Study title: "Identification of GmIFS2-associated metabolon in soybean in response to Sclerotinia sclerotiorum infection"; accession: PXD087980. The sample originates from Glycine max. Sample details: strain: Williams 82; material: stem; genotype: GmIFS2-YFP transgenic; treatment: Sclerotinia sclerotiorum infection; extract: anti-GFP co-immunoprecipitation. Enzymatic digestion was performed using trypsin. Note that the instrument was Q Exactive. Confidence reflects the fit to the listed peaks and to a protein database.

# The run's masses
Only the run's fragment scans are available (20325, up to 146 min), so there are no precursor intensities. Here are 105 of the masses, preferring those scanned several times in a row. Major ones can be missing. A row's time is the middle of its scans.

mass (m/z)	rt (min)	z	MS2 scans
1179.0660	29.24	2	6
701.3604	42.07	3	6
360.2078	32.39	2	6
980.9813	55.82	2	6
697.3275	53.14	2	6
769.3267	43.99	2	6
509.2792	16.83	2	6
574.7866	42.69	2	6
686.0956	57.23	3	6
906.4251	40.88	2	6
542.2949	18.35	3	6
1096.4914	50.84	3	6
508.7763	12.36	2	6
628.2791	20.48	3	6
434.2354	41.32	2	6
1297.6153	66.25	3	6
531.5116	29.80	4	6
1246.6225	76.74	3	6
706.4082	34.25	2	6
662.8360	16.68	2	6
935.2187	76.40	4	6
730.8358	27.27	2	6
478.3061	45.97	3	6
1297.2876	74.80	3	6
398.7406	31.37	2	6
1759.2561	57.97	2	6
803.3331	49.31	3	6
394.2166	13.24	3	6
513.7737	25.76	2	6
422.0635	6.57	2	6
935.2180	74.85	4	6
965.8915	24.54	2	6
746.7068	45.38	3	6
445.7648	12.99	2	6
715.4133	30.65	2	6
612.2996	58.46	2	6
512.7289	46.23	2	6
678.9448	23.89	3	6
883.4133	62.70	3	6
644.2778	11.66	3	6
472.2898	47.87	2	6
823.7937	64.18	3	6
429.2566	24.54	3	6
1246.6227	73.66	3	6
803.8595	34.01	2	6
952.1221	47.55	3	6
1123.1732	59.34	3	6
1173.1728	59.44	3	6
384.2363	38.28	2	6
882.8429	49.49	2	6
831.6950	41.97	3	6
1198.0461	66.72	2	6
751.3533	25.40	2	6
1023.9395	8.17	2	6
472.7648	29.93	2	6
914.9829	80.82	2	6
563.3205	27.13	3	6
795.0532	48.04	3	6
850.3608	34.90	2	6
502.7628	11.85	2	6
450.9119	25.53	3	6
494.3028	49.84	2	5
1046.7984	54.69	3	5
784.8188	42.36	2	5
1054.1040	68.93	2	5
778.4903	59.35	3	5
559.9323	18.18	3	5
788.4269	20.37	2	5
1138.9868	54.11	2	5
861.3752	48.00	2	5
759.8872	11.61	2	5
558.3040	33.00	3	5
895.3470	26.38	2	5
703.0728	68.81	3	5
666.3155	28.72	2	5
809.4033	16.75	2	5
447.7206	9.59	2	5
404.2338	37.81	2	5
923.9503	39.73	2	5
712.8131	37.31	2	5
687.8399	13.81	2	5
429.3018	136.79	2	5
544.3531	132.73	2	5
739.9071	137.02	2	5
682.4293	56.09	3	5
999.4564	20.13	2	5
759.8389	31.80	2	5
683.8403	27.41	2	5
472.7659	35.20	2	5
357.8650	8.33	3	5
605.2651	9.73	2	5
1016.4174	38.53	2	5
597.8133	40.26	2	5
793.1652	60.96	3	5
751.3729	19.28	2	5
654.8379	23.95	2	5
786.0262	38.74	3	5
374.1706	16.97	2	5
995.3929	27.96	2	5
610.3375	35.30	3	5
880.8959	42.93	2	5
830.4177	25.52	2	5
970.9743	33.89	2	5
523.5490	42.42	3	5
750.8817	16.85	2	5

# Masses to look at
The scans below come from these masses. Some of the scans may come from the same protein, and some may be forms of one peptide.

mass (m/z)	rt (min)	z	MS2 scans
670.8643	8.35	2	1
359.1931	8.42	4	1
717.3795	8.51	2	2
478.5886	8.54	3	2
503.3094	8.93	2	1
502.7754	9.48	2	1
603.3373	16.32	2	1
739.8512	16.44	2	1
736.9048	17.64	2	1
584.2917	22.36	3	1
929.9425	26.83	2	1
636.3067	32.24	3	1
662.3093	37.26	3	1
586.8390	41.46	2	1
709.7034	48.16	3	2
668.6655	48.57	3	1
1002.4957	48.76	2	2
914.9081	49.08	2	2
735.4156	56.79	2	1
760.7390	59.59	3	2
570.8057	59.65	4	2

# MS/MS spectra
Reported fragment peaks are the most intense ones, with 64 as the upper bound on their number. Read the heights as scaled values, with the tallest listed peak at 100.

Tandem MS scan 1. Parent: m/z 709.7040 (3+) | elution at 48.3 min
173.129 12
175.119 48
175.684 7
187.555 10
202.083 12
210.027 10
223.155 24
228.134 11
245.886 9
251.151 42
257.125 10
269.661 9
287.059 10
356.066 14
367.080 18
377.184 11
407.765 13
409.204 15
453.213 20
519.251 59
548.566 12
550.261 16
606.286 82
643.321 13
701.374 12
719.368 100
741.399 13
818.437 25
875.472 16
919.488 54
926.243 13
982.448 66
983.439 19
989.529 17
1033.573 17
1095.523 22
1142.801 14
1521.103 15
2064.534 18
Best match: HLSDPFGNNLLTVISGSAER
Confidence: 0.99
Runners-up: n/a
Source protein: a variant or close relative of Chlorophyll a-b binding protein, chloroplastic (LOC100806585, A0A0R0I8Z5)
Matched peaks: y1 175.119 | a2 223.155 | int NL 228.134 | b2 251.151 | b4 453.213 | y5 519.251 | b5 550.261 | y6 606.286 | int PFGNNL 643.321 | y7 719.368 | y8 818.437 | y9 919.488 | b9 982.448 | b10 1095.523

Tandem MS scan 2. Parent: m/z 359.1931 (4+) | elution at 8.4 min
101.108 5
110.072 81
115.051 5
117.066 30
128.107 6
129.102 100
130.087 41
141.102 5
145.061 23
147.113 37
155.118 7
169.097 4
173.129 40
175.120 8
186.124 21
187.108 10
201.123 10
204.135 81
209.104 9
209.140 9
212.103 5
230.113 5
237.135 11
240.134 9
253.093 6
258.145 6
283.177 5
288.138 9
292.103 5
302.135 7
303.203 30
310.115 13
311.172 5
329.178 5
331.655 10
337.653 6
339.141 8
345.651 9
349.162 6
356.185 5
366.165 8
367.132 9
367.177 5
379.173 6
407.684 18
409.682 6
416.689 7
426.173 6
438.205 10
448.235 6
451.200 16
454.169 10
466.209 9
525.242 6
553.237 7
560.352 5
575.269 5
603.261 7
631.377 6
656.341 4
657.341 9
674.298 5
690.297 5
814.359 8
Best match: LSGGDHVHAGTVVGK
Confidence: 0.90
Runners-up: n/a
Source protein: Ribulose bisphosphate carboxylase large chain (rbcL, P27066)
Matched peaks: K immonium 101.108 | H immonium 110.072 | y1-H2O 129.102 | y1-NH3 130.087 | y1 147.113 | a2 173.129 | y2-H2O 186.124 | y2-NH3 187.108 | b2 201.123 | y2 204.135 | int AGT-H2O 212.103 | int AGT 230.113 | b3-H2O 240.134 | b3 258.145 | y3 303.203 | int GDH 310.115 | y7 631.377

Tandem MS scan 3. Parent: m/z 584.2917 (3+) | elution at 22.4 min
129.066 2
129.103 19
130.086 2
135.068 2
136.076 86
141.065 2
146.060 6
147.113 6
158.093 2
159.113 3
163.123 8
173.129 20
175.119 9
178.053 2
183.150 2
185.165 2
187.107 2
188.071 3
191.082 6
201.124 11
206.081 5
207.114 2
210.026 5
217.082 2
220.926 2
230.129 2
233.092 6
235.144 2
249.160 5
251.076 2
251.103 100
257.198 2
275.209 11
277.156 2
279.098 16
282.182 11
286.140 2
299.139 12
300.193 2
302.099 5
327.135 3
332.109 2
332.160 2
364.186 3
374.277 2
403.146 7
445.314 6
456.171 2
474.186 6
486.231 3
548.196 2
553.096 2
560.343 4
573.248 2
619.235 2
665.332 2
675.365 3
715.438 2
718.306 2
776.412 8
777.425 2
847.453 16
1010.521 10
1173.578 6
Best match: DYVSLYYATDDAVKK
Confidence: 0.99
Runners-up: n/a
Source protein: Lipoxygenase (LOX9, I1KH67)
Matched peaks: y1-H2O 129.103 | y1-NH3 130.086 | Y immonium 136.076 | y1 147.113 | int VS-CO 159.113 | int SL-CO 173.129 | int VS 187.107 | int SL 201.124 | int TD 217.082 | int LY-CO 249.160 | a2 251.103 | y2-H2O 257.198 | y2 275.209 | int LY 277.156 | b2 279.098 | int VSL-H2O 282.182 | int DAV 286.140 | int YY-CO 299.139 | int VSL 300.193 | int DDA 302.099 | int YY 327.135 | int TDD 332.109 | int SLY 364.186 | y3 374.277 | int ATDD 403.146 | y4 445.314 | y5 560.343 | y6 675.365 | y7 776.412 | y8 847.453 | y9 1010.521 | y10 1173.578

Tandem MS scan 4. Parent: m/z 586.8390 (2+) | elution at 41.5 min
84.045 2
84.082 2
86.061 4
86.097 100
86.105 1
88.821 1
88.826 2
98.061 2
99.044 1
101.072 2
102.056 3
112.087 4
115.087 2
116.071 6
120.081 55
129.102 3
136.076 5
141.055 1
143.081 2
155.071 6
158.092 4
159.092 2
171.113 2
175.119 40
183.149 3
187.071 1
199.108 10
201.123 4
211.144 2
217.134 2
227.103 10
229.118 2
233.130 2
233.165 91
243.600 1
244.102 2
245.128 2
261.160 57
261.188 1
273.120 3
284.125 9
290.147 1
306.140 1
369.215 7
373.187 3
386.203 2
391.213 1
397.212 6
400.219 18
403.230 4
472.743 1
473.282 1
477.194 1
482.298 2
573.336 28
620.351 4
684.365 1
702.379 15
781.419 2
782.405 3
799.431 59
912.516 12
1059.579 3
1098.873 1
Best match: IFLPEGLLDR
Confidence: 0.99
Runners-up: n/a
Source protein: Chlorophyll a-b binding protein, chloroplastic (LOC100806585, A0A0R0I8Z5)
Matched peaks: E-H2O immonium 84.045 | L/I immonium 86.097 | E immonium 102.056 | R-NH3 immonium 112.087 | F immonium 120.081 | y1-NH3 158.092 | int GL 171.113 | y1 175.119 | int LP-CO 183.149 | int EG 187.071 | int PE-CO 199.108 | int LD-CO 201.123 | int LP 211.144 | int PE 227.103 | int LD 229.118 | a2 233.165 | b2 261.160 | y2-NH3 273.120 | int PEG 284.125 | y2 290.147 | y3-NH3 386.203 | y7-H2O(2+) 391.213 | y7(2+) 400.219 | y3 403.230 | y5 573.336 | y6-H2O 684.365 | y6 702.379 | y7-H2O 781.419 | y7-NH3 782.405 | y7 799.431 | y8 912.516 | y9 1059.579

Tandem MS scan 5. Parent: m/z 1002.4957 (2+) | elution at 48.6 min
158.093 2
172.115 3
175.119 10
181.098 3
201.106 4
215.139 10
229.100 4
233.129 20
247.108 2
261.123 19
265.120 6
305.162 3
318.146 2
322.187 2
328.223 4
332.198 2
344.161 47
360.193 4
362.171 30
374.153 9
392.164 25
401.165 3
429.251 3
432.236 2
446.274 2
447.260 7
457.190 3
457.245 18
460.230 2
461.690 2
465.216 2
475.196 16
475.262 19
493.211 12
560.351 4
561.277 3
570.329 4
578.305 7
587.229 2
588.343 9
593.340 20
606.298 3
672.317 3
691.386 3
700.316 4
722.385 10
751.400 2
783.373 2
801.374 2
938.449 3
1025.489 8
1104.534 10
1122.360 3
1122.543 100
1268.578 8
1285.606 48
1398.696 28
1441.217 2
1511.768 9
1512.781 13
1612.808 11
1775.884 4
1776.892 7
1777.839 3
Best match: MPYTLLYPSSEEGLTFR
Confidence: 0.99
Runners-up: n/a
Source protein: Linoleate 9S-lipoxygenase-4 (LOX1.5, P38417)
Matched peaks: y1-NH3 158.093 | y1 175.119 | a2 201.106 | int TL 215.139 | b2 229.100 | int PY-CO 233.129 | int YT-H2O 247.108 | int PY 261.123 | int YT 265.120 | y2-NH3 305.162 | y2 322.187 | int TLL 328.223 | int PYT-H2O 344.161 | int PYT 362.171 | b3-H2O 374.153 | b3 392.164 | int PSSE 401.165 | a4 465.216 | b4-H2O 475.196 | b4 493.211 | int PSSEEG 587.229 | int PYTLL 588.343 | y5 593.340 | b5 606.298 | y6 722.385 | int PYTLLY 751.400 | y8 938.449 | y9 1025.489 | y10-H2O 1104.534 | y10 1122.543 | y11-NH3 1268.578 | y11 1285.606 | y12 1398.696 | y13 1511.768 | y13 M+1 1512.781 | y14 1612.808 | y15 1775.884 | y15 M+1 1776.892

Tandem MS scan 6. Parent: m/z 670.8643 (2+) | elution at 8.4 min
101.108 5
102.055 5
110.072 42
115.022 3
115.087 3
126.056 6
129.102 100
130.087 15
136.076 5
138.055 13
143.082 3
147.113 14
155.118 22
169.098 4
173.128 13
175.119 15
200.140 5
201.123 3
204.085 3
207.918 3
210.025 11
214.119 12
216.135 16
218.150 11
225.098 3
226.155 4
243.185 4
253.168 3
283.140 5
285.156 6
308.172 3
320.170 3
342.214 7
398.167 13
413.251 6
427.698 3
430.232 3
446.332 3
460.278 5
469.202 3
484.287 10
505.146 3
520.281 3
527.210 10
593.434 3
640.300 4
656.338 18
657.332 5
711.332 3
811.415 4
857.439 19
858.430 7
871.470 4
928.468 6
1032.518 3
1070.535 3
Best match: KAAAAAPANDELAK
Confidence: 0.99
Runners-up: n/a
Source protein: Chlorophyll a-b binding protein, chloroplastic (LOC100806585, A0A0R0I8Z5)
Matched peaks: a1 101.108 | E immonium 102.055 | y1-H2O 129.102 | y1-NH3 130.087 | y1 147.113 | b2 200.140 | y2-NH3 201.123 | int AAA 214.119 | y2 218.150 | a3 243.185 | b3-H2O 253.168 | int PAN 283.140 | int AAAA 285.156 | b4 342.214 | int PAND 398.167 | b5 413.251 | y4 460.278 | b6 484.287 | int PANDE 527.210 | y8 857.439 | y9 928.468 | y11 1070.535

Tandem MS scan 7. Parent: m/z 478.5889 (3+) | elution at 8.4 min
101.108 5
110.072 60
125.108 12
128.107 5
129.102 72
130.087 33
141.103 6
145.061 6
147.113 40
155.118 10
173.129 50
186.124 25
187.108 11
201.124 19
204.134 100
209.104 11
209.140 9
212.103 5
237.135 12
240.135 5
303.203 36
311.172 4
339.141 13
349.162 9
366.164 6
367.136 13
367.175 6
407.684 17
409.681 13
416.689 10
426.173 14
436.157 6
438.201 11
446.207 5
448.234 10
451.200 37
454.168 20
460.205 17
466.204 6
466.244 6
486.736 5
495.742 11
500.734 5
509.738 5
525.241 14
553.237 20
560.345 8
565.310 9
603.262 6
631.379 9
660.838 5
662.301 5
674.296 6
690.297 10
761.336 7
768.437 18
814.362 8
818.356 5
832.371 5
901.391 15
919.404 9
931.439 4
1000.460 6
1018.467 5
Same neutral mass as scan 2, in a different charge state and at about the same time. Shared peaks include scan 2's b2, y1, y2, y3 and y7.
Best match: LSGGDHVHAGTVVGK
Confidence: 0.99
Runners-up: n/a
Source protein: Ribulose bisphosphate carboxylase large chain (rbcL, P27066)
Matched peaks: K immonium 101.108 | H immonium 110.072 | y1-H2O 129.102 | y1-NH3 130.087 | int SG 145.061 | y1 147.113 | a2 173.129 | y2-H2O 186.124 | y2-NH3 187.108 | b2 201.124 | y2 204.134 | int HA 209.104 | int HV-CO 209.140 | int HV 237.135 | b3-H2O 240.135 | y3 303.203 | int GGDH 367.136 | int HAGT 367.175 | y6 560.345 | y7 631.379 | y14(2+) 660.838 | y8 768.437 | b10 931.439

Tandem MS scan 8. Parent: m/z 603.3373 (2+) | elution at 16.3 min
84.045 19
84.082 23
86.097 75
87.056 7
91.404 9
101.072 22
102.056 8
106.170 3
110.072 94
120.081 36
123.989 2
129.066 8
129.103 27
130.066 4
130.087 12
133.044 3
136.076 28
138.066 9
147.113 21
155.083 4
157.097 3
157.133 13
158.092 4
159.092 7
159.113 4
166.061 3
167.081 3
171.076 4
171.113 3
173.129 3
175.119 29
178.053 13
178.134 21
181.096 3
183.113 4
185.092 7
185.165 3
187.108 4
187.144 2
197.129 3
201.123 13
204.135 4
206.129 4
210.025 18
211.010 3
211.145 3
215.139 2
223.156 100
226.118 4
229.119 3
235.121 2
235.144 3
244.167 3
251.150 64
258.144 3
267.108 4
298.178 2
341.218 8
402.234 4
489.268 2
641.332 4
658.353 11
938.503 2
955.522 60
Best match: HLPSLPTLGDR
Confidence: 0.85
Runners-up: something else (prob. 0.15)
Source protein: Lipoxygenase (LOX9, I1KH67)
Matched peaks: L/I immonium 86.097 | H immonium 110.072 | int PS-CO 157.097 | y1-NH3 158.092 | int PS-H2O 167.081 | int LG 171.113 | int SL-CO 173.129 | y1 175.119 | int SL-H2O 183.113 | int PS 185.092 | int TL-CO 187.144 | int TL-H2O 197.129 | int SL 201.123 | int LP 211.145 | int TL 215.139 | a2 223.156 | b2 251.150 | int LPS 298.178 | y6-NH3 641.332 | y6 658.353 | y9-NH3 938.503 | y9 955.522

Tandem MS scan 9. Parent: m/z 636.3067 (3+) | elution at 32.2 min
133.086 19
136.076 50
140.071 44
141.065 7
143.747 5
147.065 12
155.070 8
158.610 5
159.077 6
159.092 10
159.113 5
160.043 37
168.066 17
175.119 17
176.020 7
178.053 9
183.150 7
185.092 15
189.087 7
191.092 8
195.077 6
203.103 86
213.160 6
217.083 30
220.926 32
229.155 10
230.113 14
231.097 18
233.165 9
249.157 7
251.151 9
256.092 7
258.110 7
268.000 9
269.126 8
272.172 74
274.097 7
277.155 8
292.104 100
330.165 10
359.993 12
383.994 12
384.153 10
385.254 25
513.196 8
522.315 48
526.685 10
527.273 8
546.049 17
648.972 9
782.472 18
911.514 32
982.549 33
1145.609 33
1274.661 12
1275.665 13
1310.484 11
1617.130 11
Best match: unassigned

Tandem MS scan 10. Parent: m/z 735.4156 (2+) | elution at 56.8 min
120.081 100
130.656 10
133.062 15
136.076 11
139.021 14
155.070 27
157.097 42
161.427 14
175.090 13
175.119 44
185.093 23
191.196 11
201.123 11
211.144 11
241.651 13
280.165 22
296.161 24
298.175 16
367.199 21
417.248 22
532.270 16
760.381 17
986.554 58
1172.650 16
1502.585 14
Best match: SPLSVIILDDIER
Confidence: 0.99
Runners-up: n/a
Source protein: Vesicle-fusing ATPase (Glyma.07G195900, A0A3P8MS07)
Matched peaks: a2 157.097 | y1 175.119 | b2 185.093 | int LS 201.123 | int PL 211.144 | b3-H2O 280.165 | b3 298.175 | b4-H2O 367.199 | y3 417.248 | y4 532.270 | y6 760.381 | y8 986.554 | y10 1172.650

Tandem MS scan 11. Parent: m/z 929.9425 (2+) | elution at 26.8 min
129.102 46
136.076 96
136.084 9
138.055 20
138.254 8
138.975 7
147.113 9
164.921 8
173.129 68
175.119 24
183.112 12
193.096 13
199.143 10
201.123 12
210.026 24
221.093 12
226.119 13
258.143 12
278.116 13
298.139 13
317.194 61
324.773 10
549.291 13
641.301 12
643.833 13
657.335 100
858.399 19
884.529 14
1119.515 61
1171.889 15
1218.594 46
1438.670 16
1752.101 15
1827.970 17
Best match: SLGYGYVNFSNPQDAAR
Confidence: 0.99
Runners-up: n/a
Source protein: Polyadenylate-binding protein (LOC100811385, I1MXM6)
Matched peaks: Y immonium 136.076 | a2 173.129 | y1 175.119 | b2-H2O 183.112 | int GY-CO 193.096 | b2 201.123 | int GY 221.093 | int PQ 226.119 | b3 258.143 | int GYG 278.116 | y3 317.194 | b6 641.301 | y6 657.335 | y8 858.399 | y10 1119.515 | y11 1218.594 | y13 1438.670

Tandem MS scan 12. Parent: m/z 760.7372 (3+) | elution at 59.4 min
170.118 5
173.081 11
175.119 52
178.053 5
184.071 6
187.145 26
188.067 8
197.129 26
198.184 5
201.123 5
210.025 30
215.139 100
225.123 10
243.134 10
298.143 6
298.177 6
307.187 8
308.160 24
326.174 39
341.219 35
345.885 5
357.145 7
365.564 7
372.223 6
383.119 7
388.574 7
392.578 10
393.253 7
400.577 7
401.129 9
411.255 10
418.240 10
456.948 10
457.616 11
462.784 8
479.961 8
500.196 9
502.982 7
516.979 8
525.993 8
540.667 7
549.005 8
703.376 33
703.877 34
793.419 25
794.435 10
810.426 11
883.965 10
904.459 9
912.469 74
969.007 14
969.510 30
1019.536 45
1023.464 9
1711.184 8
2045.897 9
Best match: EITLGFVDLLRDDFVEKDR
Confidence: 0.99
Runners-up: n/a
Source protein: Ribulose bisphosphate carboxylase large chain (rbcL, P27066)
Matched peaks: y1 175.119 | a2 215.139 | b2-H2O 225.123 | b2 243.134 | b3-H2O 326.174 | y3 418.240 | y11(2+) 703.376 | y11(2+) M+1 703.877 | y6 793.419 | y13(2+) 810.426 | y14(2+) 883.965 | y15(2+) 912.469 | y16(2+) 969.007 | y16(2+) M+1 969.510 | y17(2+) 1019.536 | y8 1023.464

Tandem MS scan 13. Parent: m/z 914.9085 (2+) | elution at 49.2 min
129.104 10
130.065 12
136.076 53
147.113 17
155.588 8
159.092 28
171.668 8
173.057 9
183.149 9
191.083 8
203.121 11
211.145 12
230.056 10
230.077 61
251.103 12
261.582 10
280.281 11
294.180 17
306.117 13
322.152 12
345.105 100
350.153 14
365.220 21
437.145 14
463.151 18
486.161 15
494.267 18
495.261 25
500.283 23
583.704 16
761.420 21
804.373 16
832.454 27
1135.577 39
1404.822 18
Best match: DGGDYWTSDAGPLEAFK
Confidence: 0.99
Runners-up: n/a
Source protein: Linoleate 9S-lipoxygenase-4 (LOX1.5, P38417)
Matched peaks: y1-H2O 129.104 | Y immonium 136.076 | y1 147.113 | W immonium 159.092 | b2 173.057 | int PL-CO 183.149 | int PL 211.145 | b3 230.077 | y2 294.180 | b4 345.105 | int YW 350.153 | y3 365.220 | y4 494.267 | y7 761.420 | y8 832.454 | y11 1135.577

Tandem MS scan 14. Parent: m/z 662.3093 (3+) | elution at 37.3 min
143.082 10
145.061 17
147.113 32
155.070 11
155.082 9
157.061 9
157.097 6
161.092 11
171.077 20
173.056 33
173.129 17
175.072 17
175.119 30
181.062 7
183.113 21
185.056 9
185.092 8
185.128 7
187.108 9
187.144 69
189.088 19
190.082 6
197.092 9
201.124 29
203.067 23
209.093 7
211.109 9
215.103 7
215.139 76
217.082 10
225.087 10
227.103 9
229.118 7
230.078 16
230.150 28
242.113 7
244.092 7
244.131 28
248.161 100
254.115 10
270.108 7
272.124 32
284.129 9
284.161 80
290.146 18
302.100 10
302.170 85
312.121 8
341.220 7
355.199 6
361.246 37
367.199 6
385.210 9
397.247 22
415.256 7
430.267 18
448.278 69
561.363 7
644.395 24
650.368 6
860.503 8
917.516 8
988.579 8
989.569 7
Relative to scan 13, the neutral mass is about 156.10 Da heavier. Shared peaks include scan 13's b2 and b3. Moved by the same mass: that scan's y4 to 650.368 (y5 here), y7 to 917.516 (y8 here).
Best match: DGGDYWTSDAGPLEAFKR
Confidence: 0.90
Runners-up: n/a
Source protein: Linoleate 9S-lipoxygenase-4 (LOX1.5, P38417)
Matched peaks: a2 145.061 | b2 173.056 | y1 175.119 | b3 230.078 | y5 650.368 | y7 860.503 | y8 917.516

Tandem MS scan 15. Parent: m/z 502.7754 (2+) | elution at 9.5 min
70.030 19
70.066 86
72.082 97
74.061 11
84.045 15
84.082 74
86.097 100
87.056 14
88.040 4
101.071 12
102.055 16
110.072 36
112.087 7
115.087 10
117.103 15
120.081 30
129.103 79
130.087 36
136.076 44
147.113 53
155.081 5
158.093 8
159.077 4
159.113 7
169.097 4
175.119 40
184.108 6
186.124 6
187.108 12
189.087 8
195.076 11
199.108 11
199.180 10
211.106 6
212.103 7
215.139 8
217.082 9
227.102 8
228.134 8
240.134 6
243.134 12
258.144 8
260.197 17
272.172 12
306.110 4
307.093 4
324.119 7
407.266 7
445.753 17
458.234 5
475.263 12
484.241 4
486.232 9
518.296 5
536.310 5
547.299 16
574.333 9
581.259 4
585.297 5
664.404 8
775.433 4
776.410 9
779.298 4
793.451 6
Best match: NPEKEFLK
Confidence: 0.99
Runners-up: n/a
Source protein: Linoleate 9S-lipoxygenase-4 (LOX1.5, P38417)
Matched peaks: P immonium 70.066 | E-H2O immonium 84.045 | K-NH3 immonium 84.082 | L/I immonium 86.097 | a1 87.056 | E immonium 102.055 | F immonium 120.081 | y1-H2O 129.103 | y1-NH3 130.087 | y1 147.113 | a2 184.108 | b2-NH3 195.076 | b2 212.103 | y2 260.197 | b3-NH3 324.119 | y3 407.266 | y7(2+) 445.753 | int PEKE 484.241 | y4-H2O 518.296 | y4 536.310 | b5-NH3 581.259 | y5 664.404 | y6-H2O 775.433 | y6 793.451

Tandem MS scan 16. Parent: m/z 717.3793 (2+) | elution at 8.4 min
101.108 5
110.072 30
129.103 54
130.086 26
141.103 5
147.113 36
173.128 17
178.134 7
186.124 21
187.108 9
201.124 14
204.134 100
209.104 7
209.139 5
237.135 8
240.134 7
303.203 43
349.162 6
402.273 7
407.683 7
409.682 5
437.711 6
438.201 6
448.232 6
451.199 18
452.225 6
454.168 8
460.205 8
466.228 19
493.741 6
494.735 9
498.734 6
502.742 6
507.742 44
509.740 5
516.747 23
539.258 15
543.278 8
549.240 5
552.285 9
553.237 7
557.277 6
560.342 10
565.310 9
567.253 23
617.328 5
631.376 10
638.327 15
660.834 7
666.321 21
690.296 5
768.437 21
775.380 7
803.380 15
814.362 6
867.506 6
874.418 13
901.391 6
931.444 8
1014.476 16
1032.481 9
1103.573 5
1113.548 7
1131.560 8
The same neutral mass as scan 2, in a different charge state and at about the same time. Recurring here: that scan's b2, y1, y2, y3 and y7.
Best match: LSGGDHVHAGTVVGK
Confidence: 0.99
Runners-up: n/a
Source protein: Ribulose bisphosphate carboxylase large chain (rbcL, P27066)
Matched peaks: K immonium 101.108 | H immonium 110.072 | y1-H2O 129.103 | y1-NH3 130.086 | y1 147.113 | a2 173.128 | y2-H2O 186.124 | y2-NH3 187.108 | b2 201.124 | y2 204.134 | int HA 209.104 | int HV-CO 209.139 | int HV 237.135 | b3-H2O 240.134 | y3 303.203 | y4 402.273 | b9(2+) 437.711 | b10(2+) 466.228 | b11-H2O(2+) 507.742 | b11(2+) 516.747 | a6 539.258 | b6-H2O 549.240 | b12-H2O(2+) 557.277 | y6 560.342 | b6 567.253 | y7 631.376 | a7 638.327 | y14(2+) 660.834 | b7 666.321 | y8 768.437 | a8 775.380 | b8 803.380 | y9 867.506 | b9 874.418 | b10 931.444 | b11-H2O 1014.476 | b11 1032.481 | b12-H2O 1113.548 | b12 1131.560

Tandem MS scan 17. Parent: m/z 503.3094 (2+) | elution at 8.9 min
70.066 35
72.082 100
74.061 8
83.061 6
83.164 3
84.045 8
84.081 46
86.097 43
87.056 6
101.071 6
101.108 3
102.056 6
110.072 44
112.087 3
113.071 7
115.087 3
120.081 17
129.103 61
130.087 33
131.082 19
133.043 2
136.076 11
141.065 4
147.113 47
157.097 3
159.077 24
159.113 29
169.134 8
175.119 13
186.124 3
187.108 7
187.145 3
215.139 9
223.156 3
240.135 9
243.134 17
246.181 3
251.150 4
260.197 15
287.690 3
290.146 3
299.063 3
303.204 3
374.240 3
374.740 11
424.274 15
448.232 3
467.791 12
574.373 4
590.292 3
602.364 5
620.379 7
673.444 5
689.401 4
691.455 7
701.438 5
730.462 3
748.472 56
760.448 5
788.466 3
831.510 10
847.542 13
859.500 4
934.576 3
Best match: ASVGFK[Trimethyl]AGVK
Confidence: 0.90
Runners-up: n/a
Source protein: Ribulose bisphosphate carboxylase large chain (rbcL, P27066)
Matched peaks: V immonium 72.082 | K-NH3 immonium 84.081 | K immonium 101.108 | F immonium 120.081 | y1-H2O 129.103 | y1-NH3 130.087 | a2 131.082 | b2-H2O 141.065 | y1 147.113 | int VG 157.097 | b2 159.077 | int SV-CO 159.113 | int SV 187.108 | b3-H2O 240.135 | y2 246.181 | y3 303.204 | y4 374.240 | y7(2+) 374.740 | y8(2+) 424.274 | y9(2+) 467.791 | y6 691.455 | y7 748.472 | a9 831.510 | y8 847.542 | b9 859.500 | y9 934.576

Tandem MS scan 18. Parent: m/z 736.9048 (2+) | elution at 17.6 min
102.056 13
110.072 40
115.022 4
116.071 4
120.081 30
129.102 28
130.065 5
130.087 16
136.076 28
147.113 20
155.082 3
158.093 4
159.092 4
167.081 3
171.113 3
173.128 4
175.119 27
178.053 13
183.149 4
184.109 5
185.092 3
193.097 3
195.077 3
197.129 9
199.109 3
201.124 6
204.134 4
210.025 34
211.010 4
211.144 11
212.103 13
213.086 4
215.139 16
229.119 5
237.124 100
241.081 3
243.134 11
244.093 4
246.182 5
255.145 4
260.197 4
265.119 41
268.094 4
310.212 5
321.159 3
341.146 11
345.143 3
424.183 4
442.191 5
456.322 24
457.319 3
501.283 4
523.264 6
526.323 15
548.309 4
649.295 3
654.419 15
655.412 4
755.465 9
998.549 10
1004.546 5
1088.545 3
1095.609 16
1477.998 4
Best match: TYLPNETPTPLVK
Confidence: 0.99
Runners-up: n/a
Source protein: Lipoxygenase (LOX9, I1KH67)
Matched peaks: E immonium 102.056 | y1-H2O 129.102 | y1-NH3 130.087 | Y immonium 136.076 | y1 147.113 | int TP-CO 171.113 | int LP-CO 183.149 | int PN-CO 184.109 | int TP 199.109 | int LP 211.144 | int PN 212.103 | a2 237.124 | int NE 244.093 | y2 246.182 | b2 265.119 | int PLV 310.212 | int PNE 341.146 | int NET 345.143 | int PNET 442.191 | y4 456.322 | y10(2+) 548.309 | y6 654.419 | y7 755.465 | y9 998.549 | y10 1095.609

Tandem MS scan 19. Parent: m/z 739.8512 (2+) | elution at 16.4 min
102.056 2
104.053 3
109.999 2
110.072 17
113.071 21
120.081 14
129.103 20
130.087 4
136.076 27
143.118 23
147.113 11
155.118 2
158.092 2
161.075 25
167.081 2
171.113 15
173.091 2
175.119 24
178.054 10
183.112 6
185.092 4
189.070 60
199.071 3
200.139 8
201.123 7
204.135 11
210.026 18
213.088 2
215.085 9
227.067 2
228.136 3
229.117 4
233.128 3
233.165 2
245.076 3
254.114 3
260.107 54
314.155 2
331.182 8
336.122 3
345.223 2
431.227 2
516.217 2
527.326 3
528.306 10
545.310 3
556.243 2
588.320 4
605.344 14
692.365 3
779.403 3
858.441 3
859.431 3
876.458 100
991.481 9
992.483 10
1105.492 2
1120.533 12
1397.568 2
Best match: GMAVEDPSSPYGLR
Confidence: 0.99
Runners-up: n/a
Source protein: Lipoxygenase (LOX9, I1KH67)
Matched peaks: E immonium 102.056 | M immonium 104.053 | Y immonium 136.076 | int AV-CO 143.118 | y1-NH3 158.092 | a2 161.075 | int PS-H2O 167.081 | int AV 171.113 | y1 175.119 | int PS 185.092 | b2 189.070 | int VE-CO 201.123 | int DP 213.088 | int ED-H2O 227.067 | int VE 229.117 | int ED 245.076 | b3 260.107 | y3 345.223 | int PYGL 431.227 | y5-NH3 588.320 | y5 605.344 | y6 692.365 | y7 779.403 | y8-H2O 858.441 | y8-NH3 859.431 | y8 876.458 | y9 991.481 | y9 M+1 992.483 | y10 1120.533

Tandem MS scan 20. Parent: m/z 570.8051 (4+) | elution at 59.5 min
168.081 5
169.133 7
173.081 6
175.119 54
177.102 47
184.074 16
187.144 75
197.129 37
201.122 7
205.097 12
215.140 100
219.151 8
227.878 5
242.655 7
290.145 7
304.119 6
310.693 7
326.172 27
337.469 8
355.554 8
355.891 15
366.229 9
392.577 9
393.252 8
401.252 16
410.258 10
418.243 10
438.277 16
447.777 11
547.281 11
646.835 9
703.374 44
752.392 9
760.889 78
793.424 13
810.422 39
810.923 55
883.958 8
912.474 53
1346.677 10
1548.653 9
The same neutral mass as scan 12, in a different charge state and at about the same time. The peaks in common include scan 12's y1, y3, y6, y11(2+), y13(2+), y14(2+) and y15(2+).
Best match: EITLGFVDLLRDDFVEKDR
Confidence: 0.99
Runners-up: n/a
Source protein: Ribulose bisphosphate carboxylase large chain (rbcL, P27066)
Matched peaks: y1 175.119 | int GF-CO 177.102 | int GF 205.097 | a2 215.140 | y2 290.145 | b3-H2O 326.172 | y3 418.243 | y4 547.281 | y10(2+) 646.835 | y11(2+) 703.374 | y12(2+) 760.889 | y6 793.424 | y13(2+) 810.422 | y13(2+) M+1 810.923 | y14(2+) 883.958 | y15(2+) 912.474

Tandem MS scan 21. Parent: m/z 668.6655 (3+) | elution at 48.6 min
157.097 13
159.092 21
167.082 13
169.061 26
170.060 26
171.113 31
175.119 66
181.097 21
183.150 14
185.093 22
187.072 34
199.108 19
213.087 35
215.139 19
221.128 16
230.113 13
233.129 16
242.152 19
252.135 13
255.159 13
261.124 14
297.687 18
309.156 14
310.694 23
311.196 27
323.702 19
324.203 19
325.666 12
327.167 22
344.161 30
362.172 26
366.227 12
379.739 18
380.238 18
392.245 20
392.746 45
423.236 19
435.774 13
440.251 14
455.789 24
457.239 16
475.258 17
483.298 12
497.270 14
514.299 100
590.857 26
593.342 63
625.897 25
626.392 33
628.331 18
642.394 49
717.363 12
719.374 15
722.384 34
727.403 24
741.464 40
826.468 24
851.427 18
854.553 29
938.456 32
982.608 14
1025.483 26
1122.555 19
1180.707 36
Same neutral mass as scan 5, in a different charge state and at about the same time. Shared peaks include scan 5's y1, y5, y6, y8, y9 and y10.
Best match: MPYTLLYPSSEEGLTFR
Confidence: 0.99
Runners-up: n/a
Source protein: Linoleate 9S-lipoxygenase-4 (LOX1.5, P38417)
Matched peaks: y1 175.119 | y3 423.236 | y5 593.342 | b6 719.374 | y6 722.384 | y7 851.427 | y8 938.456 | y9 1025.483 | y10 1122.555

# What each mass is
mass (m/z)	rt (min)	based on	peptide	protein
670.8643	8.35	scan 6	KAAAAAPANDELAK	Chlorophyll a-b binding protein, chloroplastic (A0A0R0I8Z5)
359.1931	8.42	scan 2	LSGGDHVHAGTVVGK	rbcL
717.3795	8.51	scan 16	LSGGDHVHAGTVVGK	rbcL
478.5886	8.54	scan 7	LSGGDHVHAGTVVGK	rbcL
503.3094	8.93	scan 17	ASVGFK[Trimethyl]AGVK	rbcL
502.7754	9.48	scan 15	NPEKEFLK	LOX1.5
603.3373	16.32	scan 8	HLPSLPTLGDR	LOX9
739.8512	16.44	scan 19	GMAVEDPSSPYGLR	LOX9
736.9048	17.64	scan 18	TYLPNETPTPLVK	LOX9
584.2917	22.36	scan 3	DYVSLYYATDDAVKK	LOX9
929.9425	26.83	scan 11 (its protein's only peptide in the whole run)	SLGYGYVNFSNPQDAAR	Polyadenylate-binding protein (I1MXM6) (rests on one peptide)
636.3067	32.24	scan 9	unknown	-
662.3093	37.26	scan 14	DGGDYWTSDAGPLEAFKR	LOX1.5
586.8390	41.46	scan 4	IFLPEGLLDR	Chlorophyll a-b binding protein, chloroplastic (A0A0R0I8Z5)
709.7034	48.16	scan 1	HLSDPFGNNLLTVISGSAER	a variant or close relative of Chlorophyll a-b binding protein, chloroplastic (A0A0R0I8Z5)
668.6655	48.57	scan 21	MPYTLLYPSSEEGLTFR	LOX1.5
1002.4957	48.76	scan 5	MPYTLLYPSSEEGLTFR	LOX1.5
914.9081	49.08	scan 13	DGGDYWTSDAGPLEAFK	LOX1.5
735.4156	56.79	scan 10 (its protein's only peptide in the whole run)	SPLSVIILDDIER	Vesicle-fusing ATPase (A0A3P8MS07) (rests on one peptide)
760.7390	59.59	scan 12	EITLGFVDLLRDDFVEKDR	rbcL
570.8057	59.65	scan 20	EITLGFVDLLRDDFVEKDR	rbcL

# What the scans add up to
- Scans 1, 4 and 6: 3 peptides of Chlorophyll a-b binding protein, chloroplastic (LOC100806585, A0A0R0I8Z5) or of its close relatives.
- Scans 2, 7, 12, 16, 17 and 20: 3 peptides of Ribulose bisphosphate carboxylase large chain (rbcL, P27066). These scans cover residues 9-18, 320-334 and 340-358 of its 475 residues.
- Scans 3, 8, 18 and 19: 4 peptides of Lipoxygenase (LOX9, I1KH67). These scans cover residues 95-105, 176-188, 616-629 and 654-668 of its 865 residues.
- Scans 5, 13, 14, 15 and 21: 4 peptides of Linoleate 9S-lipoxygenase-4 (LOX1.5, P38417). These scans cover residues 743-750, 782-799 and 829-845 of its 853 residues.